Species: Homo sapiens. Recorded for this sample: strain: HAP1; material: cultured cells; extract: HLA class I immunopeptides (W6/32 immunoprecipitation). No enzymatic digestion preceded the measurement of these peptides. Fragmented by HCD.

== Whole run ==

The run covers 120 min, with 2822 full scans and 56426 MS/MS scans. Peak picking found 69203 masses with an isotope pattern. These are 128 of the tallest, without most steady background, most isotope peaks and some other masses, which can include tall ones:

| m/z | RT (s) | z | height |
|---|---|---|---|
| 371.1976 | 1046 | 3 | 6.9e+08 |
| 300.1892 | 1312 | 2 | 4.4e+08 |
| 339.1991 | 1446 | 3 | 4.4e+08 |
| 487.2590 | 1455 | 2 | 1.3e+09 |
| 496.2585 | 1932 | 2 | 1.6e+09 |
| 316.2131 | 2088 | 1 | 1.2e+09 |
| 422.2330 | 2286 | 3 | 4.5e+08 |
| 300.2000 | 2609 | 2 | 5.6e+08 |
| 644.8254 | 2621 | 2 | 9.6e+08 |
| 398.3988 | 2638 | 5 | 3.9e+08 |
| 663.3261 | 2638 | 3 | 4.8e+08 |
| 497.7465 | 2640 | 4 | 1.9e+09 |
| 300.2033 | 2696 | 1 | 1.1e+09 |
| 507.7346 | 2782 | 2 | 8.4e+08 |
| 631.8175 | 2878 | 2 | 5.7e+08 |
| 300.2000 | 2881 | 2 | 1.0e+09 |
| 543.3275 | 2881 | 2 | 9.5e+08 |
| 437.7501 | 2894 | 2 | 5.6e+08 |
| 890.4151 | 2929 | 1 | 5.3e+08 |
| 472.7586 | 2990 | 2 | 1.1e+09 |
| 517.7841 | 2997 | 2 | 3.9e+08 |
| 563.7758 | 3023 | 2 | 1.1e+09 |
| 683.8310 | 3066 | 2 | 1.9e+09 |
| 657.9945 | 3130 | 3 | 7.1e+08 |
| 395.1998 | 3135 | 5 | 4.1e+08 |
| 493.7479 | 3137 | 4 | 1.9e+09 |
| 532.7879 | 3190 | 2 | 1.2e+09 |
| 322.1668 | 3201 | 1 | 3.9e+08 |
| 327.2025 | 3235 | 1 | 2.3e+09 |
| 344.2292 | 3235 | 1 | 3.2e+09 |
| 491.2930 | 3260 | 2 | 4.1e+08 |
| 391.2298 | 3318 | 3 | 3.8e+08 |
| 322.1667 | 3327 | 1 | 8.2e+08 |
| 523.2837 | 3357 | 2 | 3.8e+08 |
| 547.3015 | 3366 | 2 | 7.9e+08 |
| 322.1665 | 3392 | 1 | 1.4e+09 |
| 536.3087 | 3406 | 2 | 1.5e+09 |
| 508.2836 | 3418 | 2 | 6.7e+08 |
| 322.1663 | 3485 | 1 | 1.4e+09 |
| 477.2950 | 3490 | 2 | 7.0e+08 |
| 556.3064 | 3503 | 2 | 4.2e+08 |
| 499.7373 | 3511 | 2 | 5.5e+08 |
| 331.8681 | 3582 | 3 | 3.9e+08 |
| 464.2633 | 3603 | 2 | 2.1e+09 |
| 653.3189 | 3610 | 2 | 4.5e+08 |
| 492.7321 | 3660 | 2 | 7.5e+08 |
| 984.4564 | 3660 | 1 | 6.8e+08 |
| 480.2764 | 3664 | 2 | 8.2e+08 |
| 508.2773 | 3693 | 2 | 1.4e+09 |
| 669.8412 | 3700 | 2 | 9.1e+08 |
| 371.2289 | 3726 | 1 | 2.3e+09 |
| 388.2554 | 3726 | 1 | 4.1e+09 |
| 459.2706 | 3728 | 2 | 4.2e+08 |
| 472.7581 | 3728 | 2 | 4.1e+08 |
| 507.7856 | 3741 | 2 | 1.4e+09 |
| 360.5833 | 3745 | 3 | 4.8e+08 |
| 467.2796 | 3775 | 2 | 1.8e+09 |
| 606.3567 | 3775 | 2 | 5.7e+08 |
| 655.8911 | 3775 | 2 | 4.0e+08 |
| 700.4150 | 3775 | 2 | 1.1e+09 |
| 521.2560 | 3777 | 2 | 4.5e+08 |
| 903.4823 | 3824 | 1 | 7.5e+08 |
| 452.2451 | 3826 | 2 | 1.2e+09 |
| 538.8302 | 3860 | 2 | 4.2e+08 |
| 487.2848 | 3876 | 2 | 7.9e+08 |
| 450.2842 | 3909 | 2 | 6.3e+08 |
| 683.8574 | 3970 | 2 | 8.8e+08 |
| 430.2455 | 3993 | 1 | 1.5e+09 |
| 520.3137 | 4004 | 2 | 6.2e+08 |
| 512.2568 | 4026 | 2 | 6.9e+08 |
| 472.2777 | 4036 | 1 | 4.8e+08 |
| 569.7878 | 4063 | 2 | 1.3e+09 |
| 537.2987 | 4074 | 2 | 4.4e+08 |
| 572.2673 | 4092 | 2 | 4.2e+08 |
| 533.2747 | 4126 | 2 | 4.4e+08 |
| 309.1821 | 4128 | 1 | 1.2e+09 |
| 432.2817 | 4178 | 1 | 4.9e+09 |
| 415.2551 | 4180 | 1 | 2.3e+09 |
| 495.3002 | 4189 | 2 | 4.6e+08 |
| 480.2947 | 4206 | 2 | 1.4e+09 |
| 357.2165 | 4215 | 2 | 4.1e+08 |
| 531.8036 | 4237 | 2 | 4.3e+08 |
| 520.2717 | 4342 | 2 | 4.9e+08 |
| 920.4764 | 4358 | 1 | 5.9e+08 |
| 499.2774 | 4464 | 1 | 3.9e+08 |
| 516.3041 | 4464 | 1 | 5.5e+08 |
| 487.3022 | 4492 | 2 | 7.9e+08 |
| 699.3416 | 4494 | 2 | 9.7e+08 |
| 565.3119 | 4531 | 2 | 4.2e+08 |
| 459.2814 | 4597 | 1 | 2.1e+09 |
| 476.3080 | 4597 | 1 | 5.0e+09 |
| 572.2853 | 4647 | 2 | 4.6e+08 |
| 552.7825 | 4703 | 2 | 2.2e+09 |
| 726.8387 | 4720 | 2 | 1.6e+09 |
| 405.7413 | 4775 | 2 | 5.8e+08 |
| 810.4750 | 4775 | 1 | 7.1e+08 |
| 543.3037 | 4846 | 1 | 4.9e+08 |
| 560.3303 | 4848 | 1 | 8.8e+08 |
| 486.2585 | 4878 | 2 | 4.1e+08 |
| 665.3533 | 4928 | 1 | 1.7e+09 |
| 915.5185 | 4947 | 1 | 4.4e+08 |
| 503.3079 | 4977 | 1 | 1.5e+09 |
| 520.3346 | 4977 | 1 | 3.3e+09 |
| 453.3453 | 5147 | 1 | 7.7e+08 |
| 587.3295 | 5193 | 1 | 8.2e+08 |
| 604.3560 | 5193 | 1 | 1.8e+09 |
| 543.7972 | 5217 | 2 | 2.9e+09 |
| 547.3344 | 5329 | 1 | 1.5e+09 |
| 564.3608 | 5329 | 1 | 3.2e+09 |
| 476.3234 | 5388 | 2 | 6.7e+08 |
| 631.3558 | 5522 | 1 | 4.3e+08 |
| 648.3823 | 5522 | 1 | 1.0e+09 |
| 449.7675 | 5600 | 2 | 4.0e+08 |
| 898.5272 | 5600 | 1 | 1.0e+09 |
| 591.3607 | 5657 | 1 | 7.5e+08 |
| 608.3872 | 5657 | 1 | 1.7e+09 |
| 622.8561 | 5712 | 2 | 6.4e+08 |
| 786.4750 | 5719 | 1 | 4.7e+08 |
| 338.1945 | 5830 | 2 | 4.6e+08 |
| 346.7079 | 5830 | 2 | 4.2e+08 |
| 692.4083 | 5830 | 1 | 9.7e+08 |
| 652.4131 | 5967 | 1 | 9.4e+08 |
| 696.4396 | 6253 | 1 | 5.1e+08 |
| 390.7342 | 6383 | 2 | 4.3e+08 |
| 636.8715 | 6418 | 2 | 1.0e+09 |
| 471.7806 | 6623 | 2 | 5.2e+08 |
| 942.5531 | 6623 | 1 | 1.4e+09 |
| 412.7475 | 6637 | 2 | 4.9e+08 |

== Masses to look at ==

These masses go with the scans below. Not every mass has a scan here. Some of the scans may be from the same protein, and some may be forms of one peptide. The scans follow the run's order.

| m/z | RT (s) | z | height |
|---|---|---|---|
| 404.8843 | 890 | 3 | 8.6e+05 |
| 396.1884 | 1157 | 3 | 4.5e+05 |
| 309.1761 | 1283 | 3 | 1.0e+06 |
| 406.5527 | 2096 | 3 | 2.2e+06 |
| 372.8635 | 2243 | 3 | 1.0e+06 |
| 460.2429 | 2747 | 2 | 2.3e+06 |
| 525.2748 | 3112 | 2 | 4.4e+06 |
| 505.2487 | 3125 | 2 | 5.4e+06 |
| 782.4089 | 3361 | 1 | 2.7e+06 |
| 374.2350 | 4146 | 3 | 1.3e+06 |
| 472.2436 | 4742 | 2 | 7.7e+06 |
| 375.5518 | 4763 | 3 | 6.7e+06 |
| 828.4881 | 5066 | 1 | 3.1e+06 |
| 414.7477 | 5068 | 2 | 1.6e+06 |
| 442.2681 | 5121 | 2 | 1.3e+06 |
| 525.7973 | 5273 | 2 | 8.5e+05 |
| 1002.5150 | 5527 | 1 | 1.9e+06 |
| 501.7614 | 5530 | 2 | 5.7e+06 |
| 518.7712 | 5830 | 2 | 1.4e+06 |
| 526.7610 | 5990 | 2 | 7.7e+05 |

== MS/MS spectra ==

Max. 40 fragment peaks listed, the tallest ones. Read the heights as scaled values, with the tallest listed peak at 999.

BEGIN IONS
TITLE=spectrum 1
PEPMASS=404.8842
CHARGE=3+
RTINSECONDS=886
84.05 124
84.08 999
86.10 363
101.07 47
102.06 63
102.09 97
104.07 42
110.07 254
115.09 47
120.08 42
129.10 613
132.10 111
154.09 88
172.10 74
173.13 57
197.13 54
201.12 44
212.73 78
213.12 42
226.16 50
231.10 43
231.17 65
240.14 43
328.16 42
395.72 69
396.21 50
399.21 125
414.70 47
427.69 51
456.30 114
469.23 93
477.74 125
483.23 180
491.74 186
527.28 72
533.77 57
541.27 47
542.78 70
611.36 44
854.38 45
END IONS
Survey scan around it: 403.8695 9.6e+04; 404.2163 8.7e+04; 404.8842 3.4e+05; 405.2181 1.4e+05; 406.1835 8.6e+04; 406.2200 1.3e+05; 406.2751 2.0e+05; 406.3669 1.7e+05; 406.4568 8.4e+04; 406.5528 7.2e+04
Peaks accounted for: {"132.10": "y1", "231.17": "y2", "611.36": "y5", "542.78": "y9++", "491.74": "b8++", "541.27": "b9++", "533.77": "y9-H2O++", "240.14": "b2-H2O", "414.70": "b7-NH3++", "483.23": "b8-NH3++", "399.21": "p-NH3+++", "84.05": "immonium E-H2O", "84.08": "immonium K-NH3", "86.10": "immonium L/I", "101.07": "immonium Q", "102.06": "immonium E", "110.07": "immonium H"}
Proposed peptides:
1. KEESQSRHVL | strong, 90%

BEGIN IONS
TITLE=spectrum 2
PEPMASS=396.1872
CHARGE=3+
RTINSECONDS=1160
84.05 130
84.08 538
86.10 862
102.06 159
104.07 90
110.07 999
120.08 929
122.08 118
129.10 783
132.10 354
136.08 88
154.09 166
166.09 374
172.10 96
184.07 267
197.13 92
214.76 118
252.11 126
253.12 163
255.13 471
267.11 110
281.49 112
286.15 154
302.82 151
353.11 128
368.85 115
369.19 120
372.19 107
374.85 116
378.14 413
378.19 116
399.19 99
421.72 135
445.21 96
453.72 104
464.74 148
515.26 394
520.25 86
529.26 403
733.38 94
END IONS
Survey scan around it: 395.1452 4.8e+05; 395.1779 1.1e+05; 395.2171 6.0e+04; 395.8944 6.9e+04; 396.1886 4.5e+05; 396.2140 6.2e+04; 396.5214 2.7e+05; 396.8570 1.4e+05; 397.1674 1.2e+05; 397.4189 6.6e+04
Peaks accounted for: {"166.09": "y1", "253.12": "y2", "286.15": "b2", "399.19": "b6++", "369.19": "b3-CH4SO", "733.38": "b6-CH4SO", "374.85": "p-CH4SO+++", "84.05": "immonium E-H2O", "86.10": "immonium L/I", "102.06": "immonium E", "110.07": "immonium H", "120.08": "immonium F"}
Proposed peptides:
1. REM[Oxidation]LHNHSF | very strong, 99%

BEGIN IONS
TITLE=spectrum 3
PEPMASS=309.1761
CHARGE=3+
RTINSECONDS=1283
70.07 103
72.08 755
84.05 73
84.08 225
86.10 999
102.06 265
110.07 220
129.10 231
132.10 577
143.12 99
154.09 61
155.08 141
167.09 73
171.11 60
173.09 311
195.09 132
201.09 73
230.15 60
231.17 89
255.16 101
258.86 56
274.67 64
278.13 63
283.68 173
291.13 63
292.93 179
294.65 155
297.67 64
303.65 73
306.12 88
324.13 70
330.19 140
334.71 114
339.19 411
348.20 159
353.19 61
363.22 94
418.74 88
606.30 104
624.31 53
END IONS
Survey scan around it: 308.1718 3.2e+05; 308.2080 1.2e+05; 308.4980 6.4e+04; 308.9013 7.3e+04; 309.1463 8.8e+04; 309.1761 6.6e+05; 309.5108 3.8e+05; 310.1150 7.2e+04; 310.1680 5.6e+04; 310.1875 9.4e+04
Peaks accounted for: {"132.10": "y1", "231.17": "y2", "334.71": "y6++", "363.22": "y7++", "201.09": "b2", "624.31": "b6", "418.74": "y8-H2O++", "606.30": "b6-H2O", "303.65": "b6-H2O++", "173.09": "a2", "143.12": "int(AV-CO)", "167.09": "int(GH-CO)", "171.11": "int(AV)", "195.09": "int(GH)", "230.15": "int(TK)", "306.12": "int(EGH-H2O)", "324.13": "int(EGH)", "72.08": "immonium V", "84.05": "immonium E-H2O", "84.08": "immonium K-NH3", "86.10": "immonium L/I", "102.06": "immonium E", "110.07": "immonium H"}
Proposed peptides:
1. AEGHTKAVL | very strong, 99%

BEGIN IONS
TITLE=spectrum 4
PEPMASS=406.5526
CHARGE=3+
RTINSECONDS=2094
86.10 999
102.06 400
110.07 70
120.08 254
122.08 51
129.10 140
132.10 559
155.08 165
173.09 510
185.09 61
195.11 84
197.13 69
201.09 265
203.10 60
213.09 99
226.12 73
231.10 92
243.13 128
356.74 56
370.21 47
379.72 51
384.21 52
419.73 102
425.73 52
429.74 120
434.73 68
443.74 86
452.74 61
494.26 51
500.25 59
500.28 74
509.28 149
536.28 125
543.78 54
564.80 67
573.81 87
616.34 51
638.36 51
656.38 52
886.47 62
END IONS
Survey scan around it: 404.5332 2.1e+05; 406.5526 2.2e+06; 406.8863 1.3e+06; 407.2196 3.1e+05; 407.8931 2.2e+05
Peaks accounted for: {"132.10": "y1", "452.74": "y7++", "509.28": "y8++", "573.81": "y9++", "201.09": "b2", "543.78": "b9++", "243.13": "y2-H2O", "886.47": "y7-H2O", "443.74": "y7-H2O++", "500.28": "y8-H2O++", "564.80": "y9-H2O++", "419.73": "b7-H2O++", "173.09": "a2", "203.10": "int(ET-CO)", "213.09": "int(ET-H2O)", "231.10": "int(ET)", "86.10": "immonium L/I", "102.06": "immonium E"}
Proposed peptides:
1. AELREKETEL | strong, 90%

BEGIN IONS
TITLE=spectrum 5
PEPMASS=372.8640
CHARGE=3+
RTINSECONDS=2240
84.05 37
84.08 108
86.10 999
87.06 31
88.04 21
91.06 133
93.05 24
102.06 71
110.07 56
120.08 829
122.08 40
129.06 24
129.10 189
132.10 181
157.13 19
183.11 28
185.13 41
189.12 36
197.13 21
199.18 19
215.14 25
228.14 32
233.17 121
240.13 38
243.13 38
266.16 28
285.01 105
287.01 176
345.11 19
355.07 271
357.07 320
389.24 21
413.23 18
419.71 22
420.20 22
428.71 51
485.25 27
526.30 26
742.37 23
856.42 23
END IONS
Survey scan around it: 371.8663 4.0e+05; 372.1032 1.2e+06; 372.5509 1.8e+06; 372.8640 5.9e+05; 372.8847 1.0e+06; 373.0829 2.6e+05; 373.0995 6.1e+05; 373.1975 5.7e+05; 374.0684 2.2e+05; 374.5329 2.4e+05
Peaks accounted for: {"132.10": "y1", "389.24": "y3", "526.30": "y4", "742.37": "y6", "485.25": "y8++", "856.42": "b7", "428.71": "b7++", "243.13": "y2-H2O", "419.71": "b7-H2O++", "420.20": "b7-NH3++", "233.17": "a2", "228.14": "int(LN)", "266.16": "int(HK)", "84.05": "immonium E-H2O", "84.08": "immonium K-NH3", "86.10": "immonium L/I", "87.06": "immonium N", "102.06": "immonium E", "110.07": "immonium H", "120.08": "immonium F"}
Proposed peptides:
1. FLNSEHKEI | very strong, 99%

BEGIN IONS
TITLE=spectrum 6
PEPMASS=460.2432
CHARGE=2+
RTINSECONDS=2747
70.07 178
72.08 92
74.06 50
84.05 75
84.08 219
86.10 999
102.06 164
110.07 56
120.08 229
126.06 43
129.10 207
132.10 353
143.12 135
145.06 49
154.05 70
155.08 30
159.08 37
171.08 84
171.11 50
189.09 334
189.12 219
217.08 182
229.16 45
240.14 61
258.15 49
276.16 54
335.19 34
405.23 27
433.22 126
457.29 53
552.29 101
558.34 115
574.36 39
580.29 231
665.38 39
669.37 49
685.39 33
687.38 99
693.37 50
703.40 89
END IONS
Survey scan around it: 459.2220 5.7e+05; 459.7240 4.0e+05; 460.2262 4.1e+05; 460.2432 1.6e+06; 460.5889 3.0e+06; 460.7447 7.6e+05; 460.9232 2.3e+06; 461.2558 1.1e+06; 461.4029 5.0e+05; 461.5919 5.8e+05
Peaks accounted for: {"132.10": "y1", "189.12": "y2", "276.16": "y3", "574.36": "y6", "703.40": "y7", "217.08": "b2", "171.11": "y2-H2O", "258.15": "y3-H2O", "685.39": "y7-H2O", "189.09": "a2", "145.06": "int(SG)", "84.05": "immonium E-H2O", "84.08": "immonium K-NH3", "86.10": "immonium L/I", "102.06": "immonium E"}
Proposed peptides:
1. SEEKGLSGL | very strong, 99%

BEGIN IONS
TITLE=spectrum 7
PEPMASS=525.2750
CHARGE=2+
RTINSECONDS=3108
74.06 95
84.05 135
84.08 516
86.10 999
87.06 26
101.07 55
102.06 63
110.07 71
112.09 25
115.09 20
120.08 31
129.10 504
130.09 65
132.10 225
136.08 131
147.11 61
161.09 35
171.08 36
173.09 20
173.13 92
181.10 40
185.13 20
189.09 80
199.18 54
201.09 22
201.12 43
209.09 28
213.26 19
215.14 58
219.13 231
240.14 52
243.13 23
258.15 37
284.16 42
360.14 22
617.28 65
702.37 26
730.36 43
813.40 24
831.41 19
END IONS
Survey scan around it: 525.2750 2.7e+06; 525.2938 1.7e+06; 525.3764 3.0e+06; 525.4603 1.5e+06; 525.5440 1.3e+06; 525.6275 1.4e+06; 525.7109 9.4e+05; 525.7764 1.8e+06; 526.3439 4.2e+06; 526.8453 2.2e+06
Peaks accounted for: {"132.10": "y1", "219.13": "y2", "258.15": "b2", "617.28": "b5", "730.36": "b6", "831.41": "b7", "201.12": "y2-H2O", "240.14": "b2-H2O", "813.40": "b7-H2O", "702.37": "a6", "161.09": "int(TS-CO)", "171.08": "int(TS-H2O)", "189.09": "int(TS)", "215.14": "int(IT)", "243.13": "int(EI)", "360.14": "int(ETE)", "74.06": "immonium T", "84.05": "immonium E-H2O", "84.08": "immonium K-NH3", "86.10": "immonium L/I", "102.06": "immonium E"}
Proposed peptides:
1. KETEEITSL | very strong, 99%

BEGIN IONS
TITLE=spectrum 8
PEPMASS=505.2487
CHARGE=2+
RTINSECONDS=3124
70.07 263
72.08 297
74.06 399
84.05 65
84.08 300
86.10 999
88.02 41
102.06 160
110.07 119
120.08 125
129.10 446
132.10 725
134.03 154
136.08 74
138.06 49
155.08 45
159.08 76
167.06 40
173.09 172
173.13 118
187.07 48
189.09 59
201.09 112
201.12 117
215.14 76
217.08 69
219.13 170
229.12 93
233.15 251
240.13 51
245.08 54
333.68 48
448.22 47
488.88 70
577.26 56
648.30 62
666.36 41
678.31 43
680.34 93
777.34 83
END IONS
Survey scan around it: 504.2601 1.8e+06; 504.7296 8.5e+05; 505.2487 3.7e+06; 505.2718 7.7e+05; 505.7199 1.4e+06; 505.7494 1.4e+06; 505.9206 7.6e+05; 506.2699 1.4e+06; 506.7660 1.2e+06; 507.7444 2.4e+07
Peaks accounted for: {"132.10": "y1", "233.15": "y2", "201.09": "b2", "648.30": "b6", "777.34": "b7", "215.14": "y2-H2O", "173.09": "a2", "217.08": "int(DE-CO)", "245.08": "int(DE)", "448.22": "int(KGFD)", "74.06": "immonium T", "84.05": "immonium E-H2O", "84.08": "immonium K-NH3", "86.10": "immonium L/I", "102.06": "immonium E", "120.08": "immonium F"}
Proposed peptides:
1. AEKGFDETL | very strong, 99%

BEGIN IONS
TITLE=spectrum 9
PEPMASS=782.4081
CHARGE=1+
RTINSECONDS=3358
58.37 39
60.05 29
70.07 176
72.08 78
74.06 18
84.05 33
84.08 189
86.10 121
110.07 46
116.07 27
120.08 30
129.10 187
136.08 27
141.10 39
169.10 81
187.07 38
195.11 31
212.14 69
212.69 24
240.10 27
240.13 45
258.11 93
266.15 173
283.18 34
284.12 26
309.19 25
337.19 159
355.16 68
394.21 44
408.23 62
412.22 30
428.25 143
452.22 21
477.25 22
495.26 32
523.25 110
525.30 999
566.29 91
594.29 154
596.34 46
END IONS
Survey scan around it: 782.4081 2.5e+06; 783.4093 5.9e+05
Peaks accounted for: {"428.25": "y5", "525.30": "y6", "596.34": "y7", "187.07": "b2", "258.11": "b3", "355.16": "b4", "452.22": "b5", "523.25": "b6", "594.29": "b7", "495.26": "a6", "566.29": "a7", "141.10": "int(AP-CO)", "169.10": "int(AP)", "195.11": "int(PP)", "240.13": "int(PAA)", "266.15": "int(APP)", "337.19": "int(APPA)", "394.21": "int(PPAAG)", "70.07": "immonium P", "84.05": "immonium E-H2O", "86.10": "immonium L/I"}
Proposed peptides:
1. GEAPPAAGL | very strong, 99%

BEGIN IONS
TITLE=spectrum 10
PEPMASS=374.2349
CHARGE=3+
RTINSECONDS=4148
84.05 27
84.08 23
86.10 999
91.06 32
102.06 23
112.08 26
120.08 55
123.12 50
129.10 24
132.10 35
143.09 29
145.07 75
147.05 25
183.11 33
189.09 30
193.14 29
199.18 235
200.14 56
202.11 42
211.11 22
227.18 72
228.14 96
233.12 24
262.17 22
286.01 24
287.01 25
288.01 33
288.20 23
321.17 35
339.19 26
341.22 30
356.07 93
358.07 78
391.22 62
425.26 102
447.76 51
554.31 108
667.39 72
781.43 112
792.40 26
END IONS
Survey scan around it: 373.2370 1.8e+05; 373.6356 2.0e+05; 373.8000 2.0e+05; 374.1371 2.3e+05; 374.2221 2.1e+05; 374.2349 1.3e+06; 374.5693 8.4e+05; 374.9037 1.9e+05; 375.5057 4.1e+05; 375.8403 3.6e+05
Peaks accounted for: {"132.10": "y1", "288.20": "y2", "425.26": "y3", "554.31": "y4", "667.39": "y5", "781.43": "y6", "391.22": "y6++", "447.76": "y7++", "227.18": "b2", "199.18": "a2", "200.14": "int(LN-CO)", "228.14": "int(LN)", "341.22": "int(LLN)", "84.05": "immonium E-H2O", "86.10": "immonium L/I", "102.06": "immonium E"}
Proposed peptides:
1. ILLNIEHRI | very strong, 99%

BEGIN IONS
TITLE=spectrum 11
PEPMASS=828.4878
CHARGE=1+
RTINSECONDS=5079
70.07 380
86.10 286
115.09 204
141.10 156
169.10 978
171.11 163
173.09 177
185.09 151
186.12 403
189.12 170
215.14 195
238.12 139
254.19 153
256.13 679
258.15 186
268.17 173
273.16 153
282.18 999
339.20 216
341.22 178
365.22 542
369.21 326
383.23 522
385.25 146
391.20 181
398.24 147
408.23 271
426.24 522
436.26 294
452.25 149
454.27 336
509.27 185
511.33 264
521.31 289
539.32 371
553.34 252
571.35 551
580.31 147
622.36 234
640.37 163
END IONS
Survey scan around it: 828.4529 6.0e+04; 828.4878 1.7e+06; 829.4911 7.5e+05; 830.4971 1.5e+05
Peaks accounted for: {"189.12": "y2", "571.35": "y6", "171.11": "b2", "258.15": "b3", "426.24": "b5", "539.32": "b6", "640.37": "b7", "385.25": "y4-H2O", "553.34": "y6-H2O", "408.23": "b5-H2O", "521.31": "b6-H2O", "622.36": "b7-H2O", "398.24": "a5", "511.33": "a6", "238.12": "int(SPA-H2O)", "256.13": "int(SPA)", "282.18": "int(PAL)", "369.21": "int(LSPA)", "383.23": "int(PALT)", "454.27": "int(PALTA)", "70.07": "immonium P", "86.10": "immonium L/I"}
Proposed peptides:
1. GLSPALTAV | very strong, 99%

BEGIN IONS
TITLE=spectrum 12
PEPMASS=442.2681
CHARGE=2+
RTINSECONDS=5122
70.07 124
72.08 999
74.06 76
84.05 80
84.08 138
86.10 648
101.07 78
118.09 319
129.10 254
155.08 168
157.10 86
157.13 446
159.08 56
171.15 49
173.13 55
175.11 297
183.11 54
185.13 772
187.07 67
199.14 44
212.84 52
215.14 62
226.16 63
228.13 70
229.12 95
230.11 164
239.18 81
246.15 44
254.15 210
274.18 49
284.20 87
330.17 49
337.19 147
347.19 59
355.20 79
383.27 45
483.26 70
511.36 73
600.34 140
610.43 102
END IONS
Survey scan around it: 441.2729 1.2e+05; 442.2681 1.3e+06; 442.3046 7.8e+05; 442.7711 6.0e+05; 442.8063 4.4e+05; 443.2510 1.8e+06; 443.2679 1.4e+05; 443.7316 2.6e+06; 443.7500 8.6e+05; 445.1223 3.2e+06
Peaks accounted for: {"118.09": "y1", "246.15": "y2", "347.19": "y3", "600.34": "y6", "185.13": "b2", "284.20": "b3", "228.13": "y2-H2O", "229.12": "y2-NH3", "330.17": "y3-NH3", "157.13": "a2", "129.10": "int(GV-CO)", "155.08": "int(PG)", "157.10": "int(GV)", "230.11": "int(TQ)", "254.15": "int(VPG)", "355.20": "int(PGVT)", "483.26": "int(PGVTQ)", "70.07": "immonium P", "72.08": "immonium V", "74.06": "immonium T", "84.05": "immonium Q-NH3", "86.10": "immonium L/I", "101.07": "immonium Q"}
Proposed peptides:
1. ALVPGVTQV | very strong, 99%

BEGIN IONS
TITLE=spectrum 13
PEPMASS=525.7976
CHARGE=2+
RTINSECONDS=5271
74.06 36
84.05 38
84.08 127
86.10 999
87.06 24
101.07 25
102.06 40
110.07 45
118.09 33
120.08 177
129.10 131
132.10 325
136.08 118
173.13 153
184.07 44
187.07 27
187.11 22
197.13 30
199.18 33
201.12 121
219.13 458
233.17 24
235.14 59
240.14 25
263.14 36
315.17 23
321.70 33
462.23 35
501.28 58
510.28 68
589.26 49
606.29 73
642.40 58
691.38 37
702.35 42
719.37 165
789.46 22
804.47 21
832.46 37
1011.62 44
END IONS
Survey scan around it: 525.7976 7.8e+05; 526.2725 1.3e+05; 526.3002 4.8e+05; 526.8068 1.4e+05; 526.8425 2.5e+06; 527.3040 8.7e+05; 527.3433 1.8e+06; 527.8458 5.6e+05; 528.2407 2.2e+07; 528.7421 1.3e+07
Peaks accounted for: {"132.10": "y1", "219.13": "y2", "606.29": "b5", "719.37": "b6", "832.46": "b7", "201.12": "y2-H2O", "240.14": "b2-H2O", "589.26": "b5-NH3", "702.35": "b6-NH3", "691.38": "a6", "804.47": "a7", "315.17": "int(SNL)", "462.23": "int(FSNL)", "84.05": "immonium E-H2O", "84.08": "immonium K-NH3", "86.10": "immonium L/I", "87.06": "immonium N", "102.06": "immonium E", "120.08": "immonium F"}
Proposed peptides:
1. KEFSNLISL | very strong, 99%

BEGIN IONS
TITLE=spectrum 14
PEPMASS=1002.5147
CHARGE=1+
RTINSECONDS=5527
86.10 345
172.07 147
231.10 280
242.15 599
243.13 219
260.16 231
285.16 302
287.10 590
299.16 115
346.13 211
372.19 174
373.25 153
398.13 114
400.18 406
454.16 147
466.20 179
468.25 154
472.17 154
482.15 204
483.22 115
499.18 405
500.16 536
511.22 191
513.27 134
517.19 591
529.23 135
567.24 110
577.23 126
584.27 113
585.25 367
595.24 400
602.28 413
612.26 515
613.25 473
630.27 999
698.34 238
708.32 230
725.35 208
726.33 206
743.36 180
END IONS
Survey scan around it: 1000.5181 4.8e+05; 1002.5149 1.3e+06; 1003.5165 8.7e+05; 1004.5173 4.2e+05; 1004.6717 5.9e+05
Peaks accounted for: {"260.16": "y2", "373.25": "y3", "231.10": "b2", "346.13": "b3", "517.19": "b5", "630.27": "b6", "743.36": "b7", "242.15": "y2-H2O", "499.18": "b5-H2O", "500.16": "b5-NH3", "612.26": "b6-H2O", "613.25": "b6-NH3", "725.35": "b7-H2O", "726.33": "b7-NH3", "602.28": "a6", "172.07": "int(GN)", "285.16": "int(GNI)", "287.10": "int(DGN)", "400.18": "int(DGNI)", "86.10": "immonium L/I"}
Proposed peptides:
1. TEDGNILQL | very strong, 99%

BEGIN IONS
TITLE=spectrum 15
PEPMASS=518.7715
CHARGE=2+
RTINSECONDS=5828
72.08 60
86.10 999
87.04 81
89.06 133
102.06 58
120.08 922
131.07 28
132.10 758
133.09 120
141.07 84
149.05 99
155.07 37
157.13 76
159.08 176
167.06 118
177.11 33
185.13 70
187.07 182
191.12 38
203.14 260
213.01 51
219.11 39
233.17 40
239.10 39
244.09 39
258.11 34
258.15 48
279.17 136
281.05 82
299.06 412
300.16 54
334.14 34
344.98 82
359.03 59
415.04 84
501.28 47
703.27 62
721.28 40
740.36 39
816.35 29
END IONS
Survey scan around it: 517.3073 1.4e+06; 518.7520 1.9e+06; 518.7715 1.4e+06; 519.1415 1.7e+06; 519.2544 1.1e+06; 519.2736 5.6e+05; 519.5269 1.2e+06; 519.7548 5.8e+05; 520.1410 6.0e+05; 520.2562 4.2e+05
Peaks accounted for: {"132.10": "y1", "279.17": "y2", "258.11": "b2", "740.36": "b8-H2O", "191.12": "int(AF-CO)", "219.11": "int(AF)", "86.10": "immonium L/I", "102.06": "immonium E", "120.08": "immonium F"}
Proposed peptides:
1. QESTIGAAFL | weak, 45%
2. KEKEGADFI | weak, 45%

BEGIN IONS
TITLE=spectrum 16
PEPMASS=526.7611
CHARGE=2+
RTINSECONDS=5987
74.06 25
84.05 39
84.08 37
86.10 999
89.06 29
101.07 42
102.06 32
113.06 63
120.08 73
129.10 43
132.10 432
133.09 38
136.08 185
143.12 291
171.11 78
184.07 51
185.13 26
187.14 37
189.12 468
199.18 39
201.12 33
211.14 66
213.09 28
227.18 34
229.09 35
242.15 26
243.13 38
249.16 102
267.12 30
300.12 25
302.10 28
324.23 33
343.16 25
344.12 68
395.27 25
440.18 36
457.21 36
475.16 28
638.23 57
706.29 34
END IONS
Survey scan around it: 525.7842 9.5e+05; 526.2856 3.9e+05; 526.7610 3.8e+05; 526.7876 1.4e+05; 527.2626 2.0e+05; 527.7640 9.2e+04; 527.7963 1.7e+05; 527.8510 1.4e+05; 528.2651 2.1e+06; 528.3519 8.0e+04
Peaks accounted for: {"132.10": "y1", "189.12": "y2", "638.23": "b5", "171.11": "y2-H2O", "267.12": "a2", "199.18": "int(LI-CO)", "227.18": "int(LI)", "229.09": "int(NN)", "343.16": "int(NDL)", "344.12": "int(NND)", "457.21": "int(NNDL)", "475.16": "int(MNND)", "86.10": "immonium L/I", "136.08": "immonium Y"}
Proposed peptides:
1. YMNNDLIGL | strong, 90%

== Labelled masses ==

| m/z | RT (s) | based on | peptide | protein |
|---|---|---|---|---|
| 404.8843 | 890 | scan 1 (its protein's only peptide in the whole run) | KEESQSRHVL | ATPSCKMT (rests on one peptide) |
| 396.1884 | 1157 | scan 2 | REM[Oxidation]LHNHSF | MLH1 |
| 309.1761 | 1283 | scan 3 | AEGHTKAVL | KIF21A |
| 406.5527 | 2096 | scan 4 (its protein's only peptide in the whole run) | AELREKETEL | HOMER2 (rests on one peptide) |
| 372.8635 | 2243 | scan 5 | FLNSEHKEI | MTOR |
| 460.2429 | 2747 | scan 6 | SEEKGLSGL | REXO1 |
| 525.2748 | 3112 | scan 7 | KETEEITSL | MESD |
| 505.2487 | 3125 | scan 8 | AEKGFDETL | MTOR |
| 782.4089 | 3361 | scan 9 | GEAPPAAGL | REXO1 |
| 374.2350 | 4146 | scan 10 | ILLNIEHRI | MTOR |
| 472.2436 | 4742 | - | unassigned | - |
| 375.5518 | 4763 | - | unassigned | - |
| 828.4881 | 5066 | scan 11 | GLSPALTAV | MTOR |
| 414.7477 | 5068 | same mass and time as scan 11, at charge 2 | GLSPALTAV | MTOR |
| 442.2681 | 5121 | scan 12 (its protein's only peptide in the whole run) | ALVPGVTQV | METTL17 (rests on one peptide) |
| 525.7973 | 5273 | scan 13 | KEFSNLISL | PPFIA3 |
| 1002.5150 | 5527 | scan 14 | TEDGNILQL | MLH1 |
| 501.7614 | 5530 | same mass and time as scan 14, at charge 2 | TEDGNILQL | MLH1 |
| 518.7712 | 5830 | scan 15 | QESTIGAAFL (only a guess) | RAB5A (or a close relative), if the peptide is right |
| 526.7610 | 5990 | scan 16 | YMNNDLIGL | TUBG2 (or a close relative) |

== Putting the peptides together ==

- Scans 2 and 14: 2 peptides of DNA mismatch repair protein Mlh1 (MLH1, P40692). These scans cover residues 522-530 and 735-743 of its 756 residues.
- Scans 5, 8, 10 and 11: 4 peptides of Serine/threonine-protein kinase mTOR (MTOR, P42345). These scans cover residues 241-249, 512-520, 610-618 and 2259-2267 of its 2549 residues.
- Scans 6 and 9: 2 peptides of RNA exonuclease 1 homolog (REXO1, Q8N1G1). These scans cover residues 46-54 and 644-652 of its 1221 residues.